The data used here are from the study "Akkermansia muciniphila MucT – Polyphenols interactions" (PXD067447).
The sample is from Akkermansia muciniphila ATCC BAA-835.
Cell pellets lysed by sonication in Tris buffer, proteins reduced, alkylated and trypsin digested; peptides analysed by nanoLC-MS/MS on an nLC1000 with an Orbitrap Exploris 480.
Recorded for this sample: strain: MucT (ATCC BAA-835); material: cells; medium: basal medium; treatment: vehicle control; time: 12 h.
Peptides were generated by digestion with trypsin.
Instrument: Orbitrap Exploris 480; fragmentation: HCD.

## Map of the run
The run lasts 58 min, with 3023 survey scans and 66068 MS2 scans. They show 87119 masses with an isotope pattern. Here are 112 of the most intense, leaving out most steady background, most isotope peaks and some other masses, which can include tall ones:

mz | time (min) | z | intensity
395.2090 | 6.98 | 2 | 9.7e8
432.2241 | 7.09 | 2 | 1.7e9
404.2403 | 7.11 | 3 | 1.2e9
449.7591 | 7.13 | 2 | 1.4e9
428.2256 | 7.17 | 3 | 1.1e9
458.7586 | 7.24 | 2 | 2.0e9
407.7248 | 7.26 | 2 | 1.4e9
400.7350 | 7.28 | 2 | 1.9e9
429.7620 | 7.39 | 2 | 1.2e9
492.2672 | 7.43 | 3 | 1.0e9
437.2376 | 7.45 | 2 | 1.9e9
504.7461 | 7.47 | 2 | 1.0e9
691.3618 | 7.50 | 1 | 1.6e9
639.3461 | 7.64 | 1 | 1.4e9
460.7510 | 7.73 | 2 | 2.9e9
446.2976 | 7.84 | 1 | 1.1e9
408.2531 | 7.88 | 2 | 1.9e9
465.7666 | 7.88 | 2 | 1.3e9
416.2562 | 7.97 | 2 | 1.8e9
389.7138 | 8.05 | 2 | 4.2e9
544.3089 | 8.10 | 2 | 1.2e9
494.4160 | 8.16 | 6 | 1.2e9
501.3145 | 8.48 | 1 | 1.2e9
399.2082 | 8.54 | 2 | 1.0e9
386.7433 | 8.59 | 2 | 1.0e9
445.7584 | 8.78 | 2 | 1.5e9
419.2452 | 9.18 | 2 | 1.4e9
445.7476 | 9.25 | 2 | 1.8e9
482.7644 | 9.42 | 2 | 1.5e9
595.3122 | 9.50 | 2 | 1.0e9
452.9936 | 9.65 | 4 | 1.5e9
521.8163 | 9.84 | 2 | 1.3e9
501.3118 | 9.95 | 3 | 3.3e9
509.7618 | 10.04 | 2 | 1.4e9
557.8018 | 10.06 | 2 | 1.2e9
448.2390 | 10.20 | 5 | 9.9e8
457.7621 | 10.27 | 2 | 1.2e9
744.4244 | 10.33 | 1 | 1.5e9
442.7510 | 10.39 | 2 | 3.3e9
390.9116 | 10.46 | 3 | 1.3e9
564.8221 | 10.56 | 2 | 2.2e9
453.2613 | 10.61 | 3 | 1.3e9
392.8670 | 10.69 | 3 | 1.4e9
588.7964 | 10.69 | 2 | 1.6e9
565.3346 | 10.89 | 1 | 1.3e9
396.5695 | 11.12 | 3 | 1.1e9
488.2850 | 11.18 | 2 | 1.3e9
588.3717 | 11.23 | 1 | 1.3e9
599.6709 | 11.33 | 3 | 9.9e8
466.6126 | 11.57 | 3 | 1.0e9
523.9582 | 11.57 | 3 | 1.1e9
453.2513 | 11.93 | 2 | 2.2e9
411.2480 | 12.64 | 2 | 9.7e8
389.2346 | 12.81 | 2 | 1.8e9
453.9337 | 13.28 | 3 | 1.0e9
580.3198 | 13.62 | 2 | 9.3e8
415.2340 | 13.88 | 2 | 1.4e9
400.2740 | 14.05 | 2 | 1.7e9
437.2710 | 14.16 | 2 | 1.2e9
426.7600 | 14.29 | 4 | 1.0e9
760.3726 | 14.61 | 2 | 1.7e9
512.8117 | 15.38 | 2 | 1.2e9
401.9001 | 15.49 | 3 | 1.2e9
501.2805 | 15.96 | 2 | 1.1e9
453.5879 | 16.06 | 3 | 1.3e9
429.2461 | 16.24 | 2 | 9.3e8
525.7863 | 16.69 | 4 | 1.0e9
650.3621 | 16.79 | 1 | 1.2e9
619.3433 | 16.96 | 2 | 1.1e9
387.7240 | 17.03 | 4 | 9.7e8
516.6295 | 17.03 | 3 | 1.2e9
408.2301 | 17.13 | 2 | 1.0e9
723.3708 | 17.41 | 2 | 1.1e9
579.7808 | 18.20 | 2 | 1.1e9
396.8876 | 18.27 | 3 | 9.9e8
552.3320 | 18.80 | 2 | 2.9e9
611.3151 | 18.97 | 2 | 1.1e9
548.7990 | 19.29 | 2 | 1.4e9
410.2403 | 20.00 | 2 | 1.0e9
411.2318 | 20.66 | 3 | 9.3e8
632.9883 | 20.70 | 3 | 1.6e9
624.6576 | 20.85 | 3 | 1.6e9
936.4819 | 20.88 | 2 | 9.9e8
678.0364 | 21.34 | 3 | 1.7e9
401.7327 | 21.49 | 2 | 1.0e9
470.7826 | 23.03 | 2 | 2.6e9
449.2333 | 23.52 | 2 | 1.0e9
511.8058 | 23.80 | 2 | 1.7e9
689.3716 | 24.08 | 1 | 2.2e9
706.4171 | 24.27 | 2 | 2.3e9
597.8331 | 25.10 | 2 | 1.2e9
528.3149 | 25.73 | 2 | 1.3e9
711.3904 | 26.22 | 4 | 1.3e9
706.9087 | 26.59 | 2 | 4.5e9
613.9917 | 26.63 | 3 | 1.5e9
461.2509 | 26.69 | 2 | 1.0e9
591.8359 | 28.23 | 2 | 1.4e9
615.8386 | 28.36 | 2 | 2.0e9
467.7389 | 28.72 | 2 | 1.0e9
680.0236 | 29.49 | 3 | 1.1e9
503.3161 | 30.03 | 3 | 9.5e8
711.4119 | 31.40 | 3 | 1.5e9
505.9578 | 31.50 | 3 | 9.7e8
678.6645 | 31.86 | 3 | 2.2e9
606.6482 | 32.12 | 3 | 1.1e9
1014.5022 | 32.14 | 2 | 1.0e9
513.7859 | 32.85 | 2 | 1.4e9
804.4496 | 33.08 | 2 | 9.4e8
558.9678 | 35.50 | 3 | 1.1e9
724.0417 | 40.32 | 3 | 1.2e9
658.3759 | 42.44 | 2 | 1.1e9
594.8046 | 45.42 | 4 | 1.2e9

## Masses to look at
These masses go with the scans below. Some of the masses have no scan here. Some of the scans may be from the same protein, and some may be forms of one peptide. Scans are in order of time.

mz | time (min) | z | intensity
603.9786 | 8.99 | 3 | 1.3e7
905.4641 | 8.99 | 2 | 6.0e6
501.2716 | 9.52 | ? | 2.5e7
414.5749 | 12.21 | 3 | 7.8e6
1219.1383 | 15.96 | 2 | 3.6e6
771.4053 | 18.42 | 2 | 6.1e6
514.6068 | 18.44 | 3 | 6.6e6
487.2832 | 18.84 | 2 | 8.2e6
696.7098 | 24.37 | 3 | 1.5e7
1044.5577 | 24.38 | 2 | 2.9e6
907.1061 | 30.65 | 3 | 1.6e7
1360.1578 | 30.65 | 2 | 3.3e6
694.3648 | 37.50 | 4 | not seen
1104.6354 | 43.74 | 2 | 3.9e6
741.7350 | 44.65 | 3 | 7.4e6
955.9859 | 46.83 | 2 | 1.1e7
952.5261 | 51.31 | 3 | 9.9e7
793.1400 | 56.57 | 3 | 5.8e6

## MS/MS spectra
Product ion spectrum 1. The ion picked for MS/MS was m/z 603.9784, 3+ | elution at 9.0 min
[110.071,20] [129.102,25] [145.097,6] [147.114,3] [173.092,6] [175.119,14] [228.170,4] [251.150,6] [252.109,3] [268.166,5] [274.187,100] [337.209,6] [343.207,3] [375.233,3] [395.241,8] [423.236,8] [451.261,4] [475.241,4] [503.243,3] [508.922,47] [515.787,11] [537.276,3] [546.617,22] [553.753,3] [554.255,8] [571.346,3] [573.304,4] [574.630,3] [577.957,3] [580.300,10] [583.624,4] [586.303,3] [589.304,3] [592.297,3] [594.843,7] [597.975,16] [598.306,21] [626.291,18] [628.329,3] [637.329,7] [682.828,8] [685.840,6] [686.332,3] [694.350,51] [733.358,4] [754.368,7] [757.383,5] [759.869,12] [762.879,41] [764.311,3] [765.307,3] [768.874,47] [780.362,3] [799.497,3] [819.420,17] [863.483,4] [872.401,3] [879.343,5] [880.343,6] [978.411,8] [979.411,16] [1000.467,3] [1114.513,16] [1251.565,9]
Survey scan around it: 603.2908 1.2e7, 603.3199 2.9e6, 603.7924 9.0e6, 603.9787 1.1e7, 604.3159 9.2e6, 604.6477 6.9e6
Peptide candidates:
* ATLHNQDEIDRKDVR | 0.99
Ion assignments:
- imm. H, 110.071
- a2, 145.097
- b2, 173.092
- y1, 175.119
- internal LH, 251.150
- internal HN, 252.109
- b3-H2O, 268.166
- y2, 274.187
- y5 2+, 337.209
- a4, 395.241
- b4, 423.236
- y7 2+, 451.261
- y12 3+, 508.922
- y8 2+, 515.787
- b5, 537.276
- y13 3+, 546.617
- y9 2+, 573.304
- y14 3+, 580.300
- precursor-H2O 3+, 597.975
- precursor-NH3 3+, 598.306
- y10-H2O 2+, 628.329
- y10 2+, 637.329
- y11-NH3 2+, 685.840
- y11 2+, 694.350
- y12-NH3 2+, 754.368
- b13-H2O 2+, 759.869
- y12 2+, 762.879
- b13 2+, 768.874
- b7, 780.362
- y13 2+, 819.420

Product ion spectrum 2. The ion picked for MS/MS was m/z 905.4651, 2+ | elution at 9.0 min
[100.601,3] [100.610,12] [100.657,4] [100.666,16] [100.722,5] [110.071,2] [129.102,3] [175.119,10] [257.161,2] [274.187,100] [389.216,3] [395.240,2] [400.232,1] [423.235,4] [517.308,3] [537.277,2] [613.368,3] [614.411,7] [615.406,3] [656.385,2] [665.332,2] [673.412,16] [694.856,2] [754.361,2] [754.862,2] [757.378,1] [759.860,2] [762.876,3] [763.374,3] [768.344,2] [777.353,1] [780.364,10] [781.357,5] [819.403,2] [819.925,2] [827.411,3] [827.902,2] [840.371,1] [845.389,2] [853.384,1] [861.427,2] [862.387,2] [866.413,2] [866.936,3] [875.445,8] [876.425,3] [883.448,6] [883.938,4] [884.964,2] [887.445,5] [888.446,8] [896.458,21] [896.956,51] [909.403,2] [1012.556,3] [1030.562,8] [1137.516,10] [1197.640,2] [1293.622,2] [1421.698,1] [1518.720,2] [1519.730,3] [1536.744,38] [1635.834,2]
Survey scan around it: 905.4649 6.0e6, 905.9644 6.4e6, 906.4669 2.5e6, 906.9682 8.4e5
Same neutral mass as scan 1, at another charge and at about the same time. The peaks in common include scan 1's b4, b5, b7, y1, y2 and y12 2+.
Peptide candidates:
* ATLHNQDEIDRKDVR | 0.99
Ion assignments:
- imm. H, 110.071
- y1, 175.119
- y2-NH3, 257.161
- y2, 274.187
- y3, 389.216
- a4, 395.240
- internal DRK, 400.232
- b4, 423.235
- y4, 517.308
- b5, 537.277
- y5-NH3, 656.385
- b6, 665.332
- y5, 673.412
- y12-NH3 2+, 754.361
- y12-NH3 2+ isotope, 754.862
- b13-H2O 2+, 759.860
- y12 2+, 762.876
- y12 2+ isotope, 763.374
- b7, 780.364
- y14-NH3 2+, 861.427
- precursor-H2O 2+, 896.458
- precursor-NH3 2+, 896.956
- b8, 909.403
- y8-H2O, 1012.556
- y8, 1030.562
- b10, 1137.516
- b11, 1293.622
- b12, 1421.698
- b13-H2O, 1518.720
- b13-NH3, 1519.730
- b13, 1536.744
- b14, 1635.834

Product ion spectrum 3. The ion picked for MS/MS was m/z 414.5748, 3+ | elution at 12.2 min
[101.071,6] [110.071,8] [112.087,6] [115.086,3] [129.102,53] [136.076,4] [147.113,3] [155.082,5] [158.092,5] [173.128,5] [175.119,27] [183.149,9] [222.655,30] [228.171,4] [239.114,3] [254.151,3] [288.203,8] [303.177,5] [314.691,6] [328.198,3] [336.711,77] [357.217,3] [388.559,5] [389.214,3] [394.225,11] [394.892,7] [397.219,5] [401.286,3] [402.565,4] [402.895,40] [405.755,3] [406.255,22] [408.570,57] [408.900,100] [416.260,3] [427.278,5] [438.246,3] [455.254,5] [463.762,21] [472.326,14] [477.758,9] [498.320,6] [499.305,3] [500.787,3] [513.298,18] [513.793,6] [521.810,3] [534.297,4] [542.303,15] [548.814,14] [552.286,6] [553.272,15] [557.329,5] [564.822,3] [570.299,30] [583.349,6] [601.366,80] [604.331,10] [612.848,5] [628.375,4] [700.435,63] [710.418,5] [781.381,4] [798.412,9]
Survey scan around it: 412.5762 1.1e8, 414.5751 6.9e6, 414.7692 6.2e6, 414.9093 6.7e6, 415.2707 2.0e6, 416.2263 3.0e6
Peptide candidates:
* QAVRDIDRLR | 0.99
Ion assignments:
- a1, 101.071
- imm. R-NH3, 112.087
- y1-NH3, 158.092
- y1, 175.119
- y3 2+, 222.655
- y2, 288.203
- y5-NH3 2+, 328.198
- y5 2+, 336.711
- y6 2+, 394.225
- precursor-H2O 3+, 408.570
- precursor-NH3 3+, 408.900
- y3-NH3, 427.278
- b4-NH3, 438.246
- y7-NH3 2+, 463.762
- b8 2+, 477.758
- y8-NH3 2+, 513.298
- y8 2+, 521.810
- b9 2+, 534.297
- y4-NH3, 542.303
- y9-NH3 2+, 548.814
- b5-H2O, 552.286
- b5-NH3, 553.272
- y9 2+, 557.329
- b5, 570.299
- b7-NH3, 781.381
- b7, 798.412
Looks chimeric with: KVEALIR (2+, m/z 414.77): b2 228.171, y3 401.286, y4 472.326, y5 601.366, y6 700.435

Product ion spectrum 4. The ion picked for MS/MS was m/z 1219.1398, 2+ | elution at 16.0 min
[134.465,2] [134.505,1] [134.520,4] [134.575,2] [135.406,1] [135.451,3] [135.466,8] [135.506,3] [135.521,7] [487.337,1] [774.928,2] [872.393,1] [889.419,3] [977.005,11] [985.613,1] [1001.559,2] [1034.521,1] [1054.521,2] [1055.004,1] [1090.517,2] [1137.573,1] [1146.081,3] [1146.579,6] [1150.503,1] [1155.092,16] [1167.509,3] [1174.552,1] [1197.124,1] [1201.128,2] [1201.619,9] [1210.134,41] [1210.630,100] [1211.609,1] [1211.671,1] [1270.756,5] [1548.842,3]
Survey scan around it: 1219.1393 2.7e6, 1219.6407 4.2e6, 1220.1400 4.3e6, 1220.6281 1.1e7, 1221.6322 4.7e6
Peptide candidates: no confident match

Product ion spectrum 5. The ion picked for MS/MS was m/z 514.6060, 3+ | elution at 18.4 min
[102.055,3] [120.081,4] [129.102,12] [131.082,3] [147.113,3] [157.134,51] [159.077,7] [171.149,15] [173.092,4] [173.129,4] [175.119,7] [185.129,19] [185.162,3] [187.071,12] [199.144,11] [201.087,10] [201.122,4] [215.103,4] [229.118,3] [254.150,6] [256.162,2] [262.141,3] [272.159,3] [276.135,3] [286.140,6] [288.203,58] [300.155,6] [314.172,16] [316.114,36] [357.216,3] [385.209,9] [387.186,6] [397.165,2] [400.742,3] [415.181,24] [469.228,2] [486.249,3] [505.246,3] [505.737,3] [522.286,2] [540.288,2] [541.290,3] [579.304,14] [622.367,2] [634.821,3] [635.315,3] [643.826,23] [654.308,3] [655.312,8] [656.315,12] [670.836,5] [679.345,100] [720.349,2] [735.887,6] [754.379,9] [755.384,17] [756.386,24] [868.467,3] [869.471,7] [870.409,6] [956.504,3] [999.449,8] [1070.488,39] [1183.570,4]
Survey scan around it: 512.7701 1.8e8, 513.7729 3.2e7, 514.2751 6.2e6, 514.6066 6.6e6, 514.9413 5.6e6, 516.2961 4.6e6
Peptide candidates:
* ALAENNERLQDLR | 0.99
Ion assignments:
- imm. E, 102.055
- a2, 157.134
- internal AE-CO, 173.092
- y1, 175.119
- b2, 185.129
- internal AE, 201.087
- internal DL-CO, 201.122
- internal DL, 229.118
- y2, 288.203
- internal LAE, 314.172
- a4, 357.216
- b4, 385.209
- y6 2+, 400.742
- y8 2+, 522.286
- y9 2+, 579.304
- y10-H2O 2+, 634.821
- y10-NH3 2+, 635.315
- y10 2+, 643.826
- y11-NH3 2+, 670.836
- y11 2+, 679.345
- y12 2+, 735.887

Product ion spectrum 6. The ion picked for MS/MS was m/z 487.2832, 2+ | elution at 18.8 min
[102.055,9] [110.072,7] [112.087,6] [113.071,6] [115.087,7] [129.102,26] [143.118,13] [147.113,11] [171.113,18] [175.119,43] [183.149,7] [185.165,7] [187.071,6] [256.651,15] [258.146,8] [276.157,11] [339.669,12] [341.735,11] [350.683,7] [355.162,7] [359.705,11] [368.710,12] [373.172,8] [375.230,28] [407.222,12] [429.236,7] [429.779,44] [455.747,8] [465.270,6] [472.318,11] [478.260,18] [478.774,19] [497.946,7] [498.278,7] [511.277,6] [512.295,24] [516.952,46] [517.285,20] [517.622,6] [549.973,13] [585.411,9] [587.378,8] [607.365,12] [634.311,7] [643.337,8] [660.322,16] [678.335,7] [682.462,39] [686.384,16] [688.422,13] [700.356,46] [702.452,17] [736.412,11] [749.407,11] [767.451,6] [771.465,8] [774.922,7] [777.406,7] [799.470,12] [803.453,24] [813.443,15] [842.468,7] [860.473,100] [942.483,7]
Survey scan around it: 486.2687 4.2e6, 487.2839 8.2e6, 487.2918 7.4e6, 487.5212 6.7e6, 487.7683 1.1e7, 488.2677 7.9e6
Peptide candidates:
* IGDTVLVEK | 0.99
Ion assignments:
- imm. E, 102.055
- y1-H2O, 129.102
- a2, 143.118
- y1, 147.113
- b2, 171.113
- a3, 258.146
- y2, 276.157
- internal GDTV, 373.172
- y3, 375.230
- internal DTVL, 429.236
- precursor-NH3 2+, 478.774
- y5, 587.378
- y6, 688.422
- y7, 803.453
- y8-H2O, 842.468
- y8, 860.473
Looks chimeric with: EGLVGPRPAKEIGMHSLR (4+, m/z 487.52): y1 175.119, b2 187.071, y4 512.295, y5 643.337, y6 700.356, y7 813.443, y8 942.483

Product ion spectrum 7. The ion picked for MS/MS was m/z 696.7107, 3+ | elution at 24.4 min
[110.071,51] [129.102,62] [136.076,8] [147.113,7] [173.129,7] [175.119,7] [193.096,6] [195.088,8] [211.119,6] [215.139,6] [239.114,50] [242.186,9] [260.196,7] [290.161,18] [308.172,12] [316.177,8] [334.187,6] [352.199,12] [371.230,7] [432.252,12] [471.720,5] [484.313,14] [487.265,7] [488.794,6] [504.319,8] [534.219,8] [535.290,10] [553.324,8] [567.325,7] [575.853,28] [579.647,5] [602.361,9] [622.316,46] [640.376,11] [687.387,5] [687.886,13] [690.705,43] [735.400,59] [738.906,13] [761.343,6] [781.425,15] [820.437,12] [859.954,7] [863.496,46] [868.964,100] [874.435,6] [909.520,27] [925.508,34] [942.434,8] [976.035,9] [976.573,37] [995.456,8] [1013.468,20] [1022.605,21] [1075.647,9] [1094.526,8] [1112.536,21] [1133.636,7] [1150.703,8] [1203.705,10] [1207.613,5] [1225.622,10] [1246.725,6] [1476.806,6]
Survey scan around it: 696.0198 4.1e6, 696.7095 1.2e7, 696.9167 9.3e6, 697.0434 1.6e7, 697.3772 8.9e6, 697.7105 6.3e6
Peptide candidates:
* HTLPYGTDGAVIKISSTATR | 0.99
Ion assignments:
- imm. H, 110.071
- imm. Y, 136.076
- y1, 175.119
- a2, 211.119
- internal TL, 215.139
- b2, 239.114
- internal IK, 242.186
- b3-H2O, 334.187
- b3, 352.199
- y8 2+, 432.252
- b9 2+, 471.720
- y9 2+, 488.794
- internal PYGTD, 534.219
- y5, 535.290
- y17 3+, 579.647
- y12 2+, 602.361
- y6, 622.316
- precursor-H2O 3+, 690.705
- y7, 735.400
- y15 2+, 738.906
- y16 2+, 820.437
- y17-H2O 2+, 859.954
- y8, 863.496
- y17 2+, 868.964
- y18 2+, 925.508
- b9, 942.434
- y19 2+, 976.035
- y9, 976.573
- b10-H2O, 995.456
- b10, 1013.468
- y10, 1075.647
- b11-H2O, 1094.526
- b11, 1112.536
- y12, 1203.705
- b12-H2O, 1207.613
- b12, 1225.622
- y15, 1476.806
Looks chimeric with: LEKIKYNPFLK (2+, m/z 696.92): y1 147.113, y2 260.196, b3 371.230, b4 484.313, y4 504.319, y6 781.425, y7 909.520, y8 1022.605, b9 1133.636, y9 1150.703, b10 1246.725

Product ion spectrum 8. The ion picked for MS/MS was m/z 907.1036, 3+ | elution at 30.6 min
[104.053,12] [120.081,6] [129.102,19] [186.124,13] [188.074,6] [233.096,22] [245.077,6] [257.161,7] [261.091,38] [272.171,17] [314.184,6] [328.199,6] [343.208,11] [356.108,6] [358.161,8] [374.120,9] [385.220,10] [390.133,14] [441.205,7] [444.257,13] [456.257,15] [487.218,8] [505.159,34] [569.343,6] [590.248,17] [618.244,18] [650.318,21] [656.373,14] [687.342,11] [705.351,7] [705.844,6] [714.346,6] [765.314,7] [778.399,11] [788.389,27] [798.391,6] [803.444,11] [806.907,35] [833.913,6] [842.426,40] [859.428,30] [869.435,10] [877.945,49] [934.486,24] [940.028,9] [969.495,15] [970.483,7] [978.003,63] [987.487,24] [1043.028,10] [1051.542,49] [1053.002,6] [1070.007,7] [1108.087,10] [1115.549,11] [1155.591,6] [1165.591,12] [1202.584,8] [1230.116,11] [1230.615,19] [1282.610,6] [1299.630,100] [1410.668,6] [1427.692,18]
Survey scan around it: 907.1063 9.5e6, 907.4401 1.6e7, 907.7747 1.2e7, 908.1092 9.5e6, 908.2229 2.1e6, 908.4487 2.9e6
Peptide candidates:
* MEEDLFSLAAGKQPSQQATNETAPR | 0.99
Ion assignments:
- imm. M, 104.053
- imm. F, 120.081
- internal GK, 186.124
- a2, 233.096
- internal ED, 245.077
- internal KQ, 257.161
- b2, 261.091
- y2, 272.171
- internal GKQ, 314.184
- internal AAGK, 328.199
- y3, 343.208
- internal EED-H2O, 356.108
- internal EDL, 358.161
- internal EED, 374.120
- internal AGKQ, 385.220
- b3, 390.133
- y4, 444.257
- b4, 505.159
- a5, 590.248
- b5, 618.244
- y12 2+, 650.318
- y6, 687.342
- y13-H2O 2+, 705.351
- y13 2+, 714.346
- b6, 765.314
- y14 2+, 778.399
- y7, 788.389
- y15-NH3 2+, 798.391
- y15 2+, 806.907
- y16-NH3 2+, 833.913
- y16 2+, 842.426
- y8, 859.428
- y17-NH3 2+, 869.435
- y17 2+, 877.945
- y18 2+, 934.486
- y19-NH3 2+, 969.495
- y19 2+, 978.003
- y9, 987.487
- y20-NH3 2+, 1043.028
- y20 2+, 1051.542
- y21 2+, 1108.087
- y10, 1115.549
- y22 2+, 1165.591
- y11, 1202.584
- y23 2+, 1230.116
- y23 2+ isotope, 1230.615
- y12-NH3, 1282.610
- y12, 1299.630
- y13-NH3, 1410.668
- y13, 1427.692

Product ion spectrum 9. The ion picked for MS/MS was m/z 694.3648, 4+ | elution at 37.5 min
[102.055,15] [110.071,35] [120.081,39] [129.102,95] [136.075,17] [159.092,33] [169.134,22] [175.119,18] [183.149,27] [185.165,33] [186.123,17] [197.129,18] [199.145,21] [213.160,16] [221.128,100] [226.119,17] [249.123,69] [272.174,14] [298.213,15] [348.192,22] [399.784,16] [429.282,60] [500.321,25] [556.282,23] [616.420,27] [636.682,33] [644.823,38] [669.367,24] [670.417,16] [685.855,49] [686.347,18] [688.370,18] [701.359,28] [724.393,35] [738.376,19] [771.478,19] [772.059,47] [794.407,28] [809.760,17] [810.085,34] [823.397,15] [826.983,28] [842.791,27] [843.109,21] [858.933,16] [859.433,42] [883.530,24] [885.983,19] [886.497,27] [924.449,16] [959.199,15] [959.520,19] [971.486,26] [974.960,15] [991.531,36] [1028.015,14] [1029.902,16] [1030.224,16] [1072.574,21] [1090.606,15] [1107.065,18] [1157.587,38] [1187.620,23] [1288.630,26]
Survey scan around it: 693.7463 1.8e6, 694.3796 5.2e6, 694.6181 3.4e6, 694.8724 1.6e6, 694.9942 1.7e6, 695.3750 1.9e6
Peptide candidates:
* TFVITGTLSHPRDYFEQLIASHGGK | 0.90
Ion assignments:
- imm. E, 102.055
- imm. H, 110.071
- imm. F, 120.081
- y1-H2O, 129.102
- imm. Y, 136.075
- y2-H2O, 186.123
- a2, 221.128
- b2, 249.123
- internal LIA, 298.213
- b3, 348.192
- y6, 556.282
- y7, 669.367
- y20 3+, 738.376
- y21 3+, 772.059
- y22 3+, 809.760
- y23 3+, 842.791
- y15 2+, 859.433
- b16-NH3 2+, 924.449
- y17 2+, 971.486
- y18 2+, 1028.015
- y20 2+, 1107.065
- y21 2+, 1157.587
Looks chimeric with: KLKFVPITMEWLTDGEDTGLAPGKK (4+, m/z 694.38): y4 429.282, y5 500.321, b5 616.420, y8 771.478, y9 886.497

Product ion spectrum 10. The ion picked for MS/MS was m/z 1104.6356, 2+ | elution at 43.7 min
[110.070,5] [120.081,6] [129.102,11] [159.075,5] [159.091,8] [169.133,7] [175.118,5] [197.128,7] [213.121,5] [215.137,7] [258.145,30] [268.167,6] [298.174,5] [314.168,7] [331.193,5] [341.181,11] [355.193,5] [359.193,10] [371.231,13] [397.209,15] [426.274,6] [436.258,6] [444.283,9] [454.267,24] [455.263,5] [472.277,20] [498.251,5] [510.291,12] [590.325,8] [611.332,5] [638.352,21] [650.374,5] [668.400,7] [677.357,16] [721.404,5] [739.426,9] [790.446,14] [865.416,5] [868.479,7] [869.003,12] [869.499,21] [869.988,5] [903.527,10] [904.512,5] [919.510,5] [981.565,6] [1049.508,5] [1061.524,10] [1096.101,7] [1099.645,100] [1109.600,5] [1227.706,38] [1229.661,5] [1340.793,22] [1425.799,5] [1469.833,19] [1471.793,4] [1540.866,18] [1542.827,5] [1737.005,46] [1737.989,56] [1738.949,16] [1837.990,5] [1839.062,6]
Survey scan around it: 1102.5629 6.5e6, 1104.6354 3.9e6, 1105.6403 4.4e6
Peptide candidates:
* TGVLTPVAELQPVLLSGSTVAR | 0.99
Ion assignments:
- b2, 159.075
- internal PV-CO, 169.133
- y1, 175.118
- internal PV, 197.128
- internal LT, 215.137
- b3, 258.145
- internal PVA, 268.167
- internal TPV, 298.174
- internal STVA, 359.193
- b4, 371.231
- internal PVAE, 397.209
- a5, 444.283
- b5-H2O, 454.267
- b5, 472.277
- internal PVAEL, 510.291
- y6, 590.325
- internal PVAELQ, 638.352
- b7, 668.400
- y7, 677.357
- b8, 739.426
- y8, 790.446
- b9, 868.479
- y17 2+, 869.003
- y17 2+ isotope, 869.499
- y9, 903.527
- y18 2+, 919.510
- b10, 981.565
- y11, 1099.645
- y12, 1227.706
- y13, 1340.793
- y14, 1469.833
- y15, 1540.866
- y17, 1737.005

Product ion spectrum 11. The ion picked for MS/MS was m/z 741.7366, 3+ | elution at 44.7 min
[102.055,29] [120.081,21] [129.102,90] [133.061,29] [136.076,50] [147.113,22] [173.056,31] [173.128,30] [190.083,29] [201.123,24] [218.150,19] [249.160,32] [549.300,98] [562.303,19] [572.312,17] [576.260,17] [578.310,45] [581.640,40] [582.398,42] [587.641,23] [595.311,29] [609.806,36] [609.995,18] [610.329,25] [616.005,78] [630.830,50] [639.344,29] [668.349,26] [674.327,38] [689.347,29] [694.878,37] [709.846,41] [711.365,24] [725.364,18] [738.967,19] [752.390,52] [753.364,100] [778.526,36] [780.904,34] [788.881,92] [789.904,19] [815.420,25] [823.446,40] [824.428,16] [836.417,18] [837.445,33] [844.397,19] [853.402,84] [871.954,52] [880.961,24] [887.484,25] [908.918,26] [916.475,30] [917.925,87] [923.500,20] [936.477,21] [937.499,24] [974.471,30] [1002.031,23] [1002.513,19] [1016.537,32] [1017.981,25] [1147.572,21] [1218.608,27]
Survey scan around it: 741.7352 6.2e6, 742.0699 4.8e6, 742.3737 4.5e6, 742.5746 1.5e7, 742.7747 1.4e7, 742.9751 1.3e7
Peptide candidates:
* ALKLGVPVISEEDFYKMIGN | 0.90
Ion assignments:
- imm. E, 102.055
- imm. F, 120.081
- y1, 133.061
- imm. Y, 136.076
- y2-NH3, 173.056
- y2, 190.083
- y5, 562.303
- b6, 582.398
- y6, 725.364
- b8, 778.526

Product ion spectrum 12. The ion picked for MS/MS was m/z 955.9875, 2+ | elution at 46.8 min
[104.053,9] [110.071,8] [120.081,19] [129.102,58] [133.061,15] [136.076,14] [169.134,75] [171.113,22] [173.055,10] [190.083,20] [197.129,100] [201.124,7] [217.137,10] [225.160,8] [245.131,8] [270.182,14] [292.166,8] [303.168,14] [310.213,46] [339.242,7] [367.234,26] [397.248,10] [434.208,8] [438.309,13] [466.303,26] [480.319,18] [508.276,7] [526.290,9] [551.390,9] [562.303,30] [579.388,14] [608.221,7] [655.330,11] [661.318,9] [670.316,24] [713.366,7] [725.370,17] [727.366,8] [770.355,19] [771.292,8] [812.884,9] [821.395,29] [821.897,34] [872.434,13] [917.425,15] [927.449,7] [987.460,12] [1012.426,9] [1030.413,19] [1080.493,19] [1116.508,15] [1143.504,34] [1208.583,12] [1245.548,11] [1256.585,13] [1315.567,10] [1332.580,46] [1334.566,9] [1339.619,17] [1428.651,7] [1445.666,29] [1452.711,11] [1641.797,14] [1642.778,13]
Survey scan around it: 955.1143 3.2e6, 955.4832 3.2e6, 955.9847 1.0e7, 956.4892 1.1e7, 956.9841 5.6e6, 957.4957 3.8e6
Relative to scan 11, this peptide measures about 312.23 Da lighter. The peaks in common include scan 11's y1, y2, y5 and y6. Shifted by that mass: that scan's b8 to 466.303 (b5 here).
Peptide candidates:
* LGVPVISEEDFYKMIGN | 0.99
Ion assignments:
- imm. M, 104.053
- imm. F, 120.081
- y1, 133.061
- imm. Y, 136.076
- b2, 171.113
- y2-NH3, 173.055
- y2, 190.083
- b3, 270.182
- y3, 303.168
- internal PVI, 310.213
- a4, 339.242
- b4, 367.234
- internal PVIS, 397.248
- y4, 434.208
- a5, 438.309
- b5, 466.303
- internal PVISE, 526.290
- a6, 551.390
- y5, 562.303
- b6, 579.388
- internal PVISEE, 655.330
- y6, 725.370
- y14-NH3 2+, 812.884
- y14 2+, 821.395
- y14 2+ isotope, 821.897
- y7, 872.434
- y8, 987.460
- y9, 1116.508
- y10, 1245.548
- y11, 1332.580
- y12, 1445.666
- y14, 1641.797

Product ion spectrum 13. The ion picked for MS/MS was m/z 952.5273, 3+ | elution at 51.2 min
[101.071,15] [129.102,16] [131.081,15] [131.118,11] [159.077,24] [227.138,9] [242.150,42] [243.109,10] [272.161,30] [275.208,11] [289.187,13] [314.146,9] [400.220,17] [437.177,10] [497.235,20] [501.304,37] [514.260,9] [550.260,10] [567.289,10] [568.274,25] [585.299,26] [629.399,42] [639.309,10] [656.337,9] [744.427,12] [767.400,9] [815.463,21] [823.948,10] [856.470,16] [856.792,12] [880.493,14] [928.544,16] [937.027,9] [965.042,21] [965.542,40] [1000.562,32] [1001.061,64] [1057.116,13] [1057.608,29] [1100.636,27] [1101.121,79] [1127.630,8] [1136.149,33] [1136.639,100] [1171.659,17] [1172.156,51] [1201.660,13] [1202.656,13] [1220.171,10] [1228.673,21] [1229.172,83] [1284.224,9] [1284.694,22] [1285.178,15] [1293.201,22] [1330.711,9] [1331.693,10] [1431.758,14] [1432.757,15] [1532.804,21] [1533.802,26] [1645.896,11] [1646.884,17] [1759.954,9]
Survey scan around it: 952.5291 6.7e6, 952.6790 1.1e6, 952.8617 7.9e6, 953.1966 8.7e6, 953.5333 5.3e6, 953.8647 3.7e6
Peptide candidates: unidentified

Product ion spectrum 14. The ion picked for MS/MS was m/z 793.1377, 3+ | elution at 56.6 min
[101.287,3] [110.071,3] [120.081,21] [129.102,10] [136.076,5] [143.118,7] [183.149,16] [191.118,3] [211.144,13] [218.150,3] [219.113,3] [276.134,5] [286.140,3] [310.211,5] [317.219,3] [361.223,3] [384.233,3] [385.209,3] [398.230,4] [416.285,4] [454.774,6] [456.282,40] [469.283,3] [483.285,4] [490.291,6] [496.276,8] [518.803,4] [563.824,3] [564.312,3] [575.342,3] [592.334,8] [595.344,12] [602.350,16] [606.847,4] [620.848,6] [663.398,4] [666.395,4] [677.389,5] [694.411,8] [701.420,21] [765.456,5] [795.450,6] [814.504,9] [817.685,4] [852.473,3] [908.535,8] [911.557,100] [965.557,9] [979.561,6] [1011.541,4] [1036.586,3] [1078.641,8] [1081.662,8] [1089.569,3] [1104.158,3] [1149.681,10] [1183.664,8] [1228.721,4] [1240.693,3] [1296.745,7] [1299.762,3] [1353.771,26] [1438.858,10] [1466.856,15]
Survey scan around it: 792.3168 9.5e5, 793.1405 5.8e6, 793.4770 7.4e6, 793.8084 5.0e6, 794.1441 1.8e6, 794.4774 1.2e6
Peptide candidates:
* GLPLERWLIAFGIPLVGEVVAK | 0.99
Ion assignments:
- imm. F, 120.081
- y1-H2O, 129.102
- a2, 143.118
- internal LP-CO, 183.149
- internal AF-CO, 191.118
- internal LP, 211.144
- y2, 218.150
- internal AF, 219.113
- internal AFG, 276.134
- internal VGE, 286.140
- internal PLV, 310.211
- y3, 317.219
- internal VGEV, 385.209
- y4, 416.285
- y9 2+, 456.282
- b8 2+, 483.285
- internal PLVGE, 496.276
- b10 2+, 575.342
- internal PLVGEV, 595.344
- y6, 602.350
- b6, 666.395
- b12 2+, 677.389
- y7, 701.420
- internal PLERWL, 795.450
- y8, 814.504
- b7, 852.473
- b17-NH3 2+, 908.535
- y9, 911.557
- b8, 965.557
- b9, 1078.641
- y11, 1081.662
- y20 2+, 1104.158
- b10, 1149.681
- y12, 1228.721
- b11, 1296.745
- y13, 1299.762
- b12, 1353.771
- a13, 1438.858
- b13, 1466.856

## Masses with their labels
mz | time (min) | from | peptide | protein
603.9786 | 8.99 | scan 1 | ATLHNQDEIDRKDVR | ligA
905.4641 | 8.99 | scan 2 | ATLHNQDEIDRKDVR | ligA
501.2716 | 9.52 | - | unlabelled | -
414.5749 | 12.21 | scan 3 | QAVRDIDRLR | ligA
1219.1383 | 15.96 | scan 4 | unlabelled | -
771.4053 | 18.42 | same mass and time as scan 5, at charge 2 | ALAENNERLQDLR | Agmatine deiminase (B2ULR8)
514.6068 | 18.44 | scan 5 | ALAENNERLQDLR | Agmatine deiminase (B2ULR8)
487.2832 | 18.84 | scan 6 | IGDTVLVEK | ligA
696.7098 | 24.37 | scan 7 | HTLPYGTDGAVIKISSTATR | ligA
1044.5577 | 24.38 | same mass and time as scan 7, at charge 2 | HTLPYGTDGAVIKISSTATR | ligA
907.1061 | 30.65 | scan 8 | MEEDLFSLAAGKQPSQQATNETAPR | ligA
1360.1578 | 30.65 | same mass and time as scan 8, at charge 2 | MEEDLFSLAAGKQPSQQATNETAPR | ligA
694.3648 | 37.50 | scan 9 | TFVITGTLSHPRDYFEQLIASHGGK | ligA
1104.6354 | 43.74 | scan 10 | TGVLTPVAELQPVLLSGSTVAR | ligA
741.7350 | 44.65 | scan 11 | ALKLGVPVISEEDFYKMIGN | ligA
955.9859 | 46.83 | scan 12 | LGVPVISEEDFYKMIGN | ligA
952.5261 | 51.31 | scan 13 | unlabelled | -
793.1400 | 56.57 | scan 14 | GLPLERWLIAFGIPLVGEVVAK | ligA

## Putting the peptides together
- Scans 1, 2, 3, 6, 7, 8, 9, 10, 11, 12 and 14: 10 peptides of DNA ligase (ligA, B2UL69). These scans cover residues 1-25, 313-342, 379-424, 561-582, 726-750 and 775-794 of its 794 residues.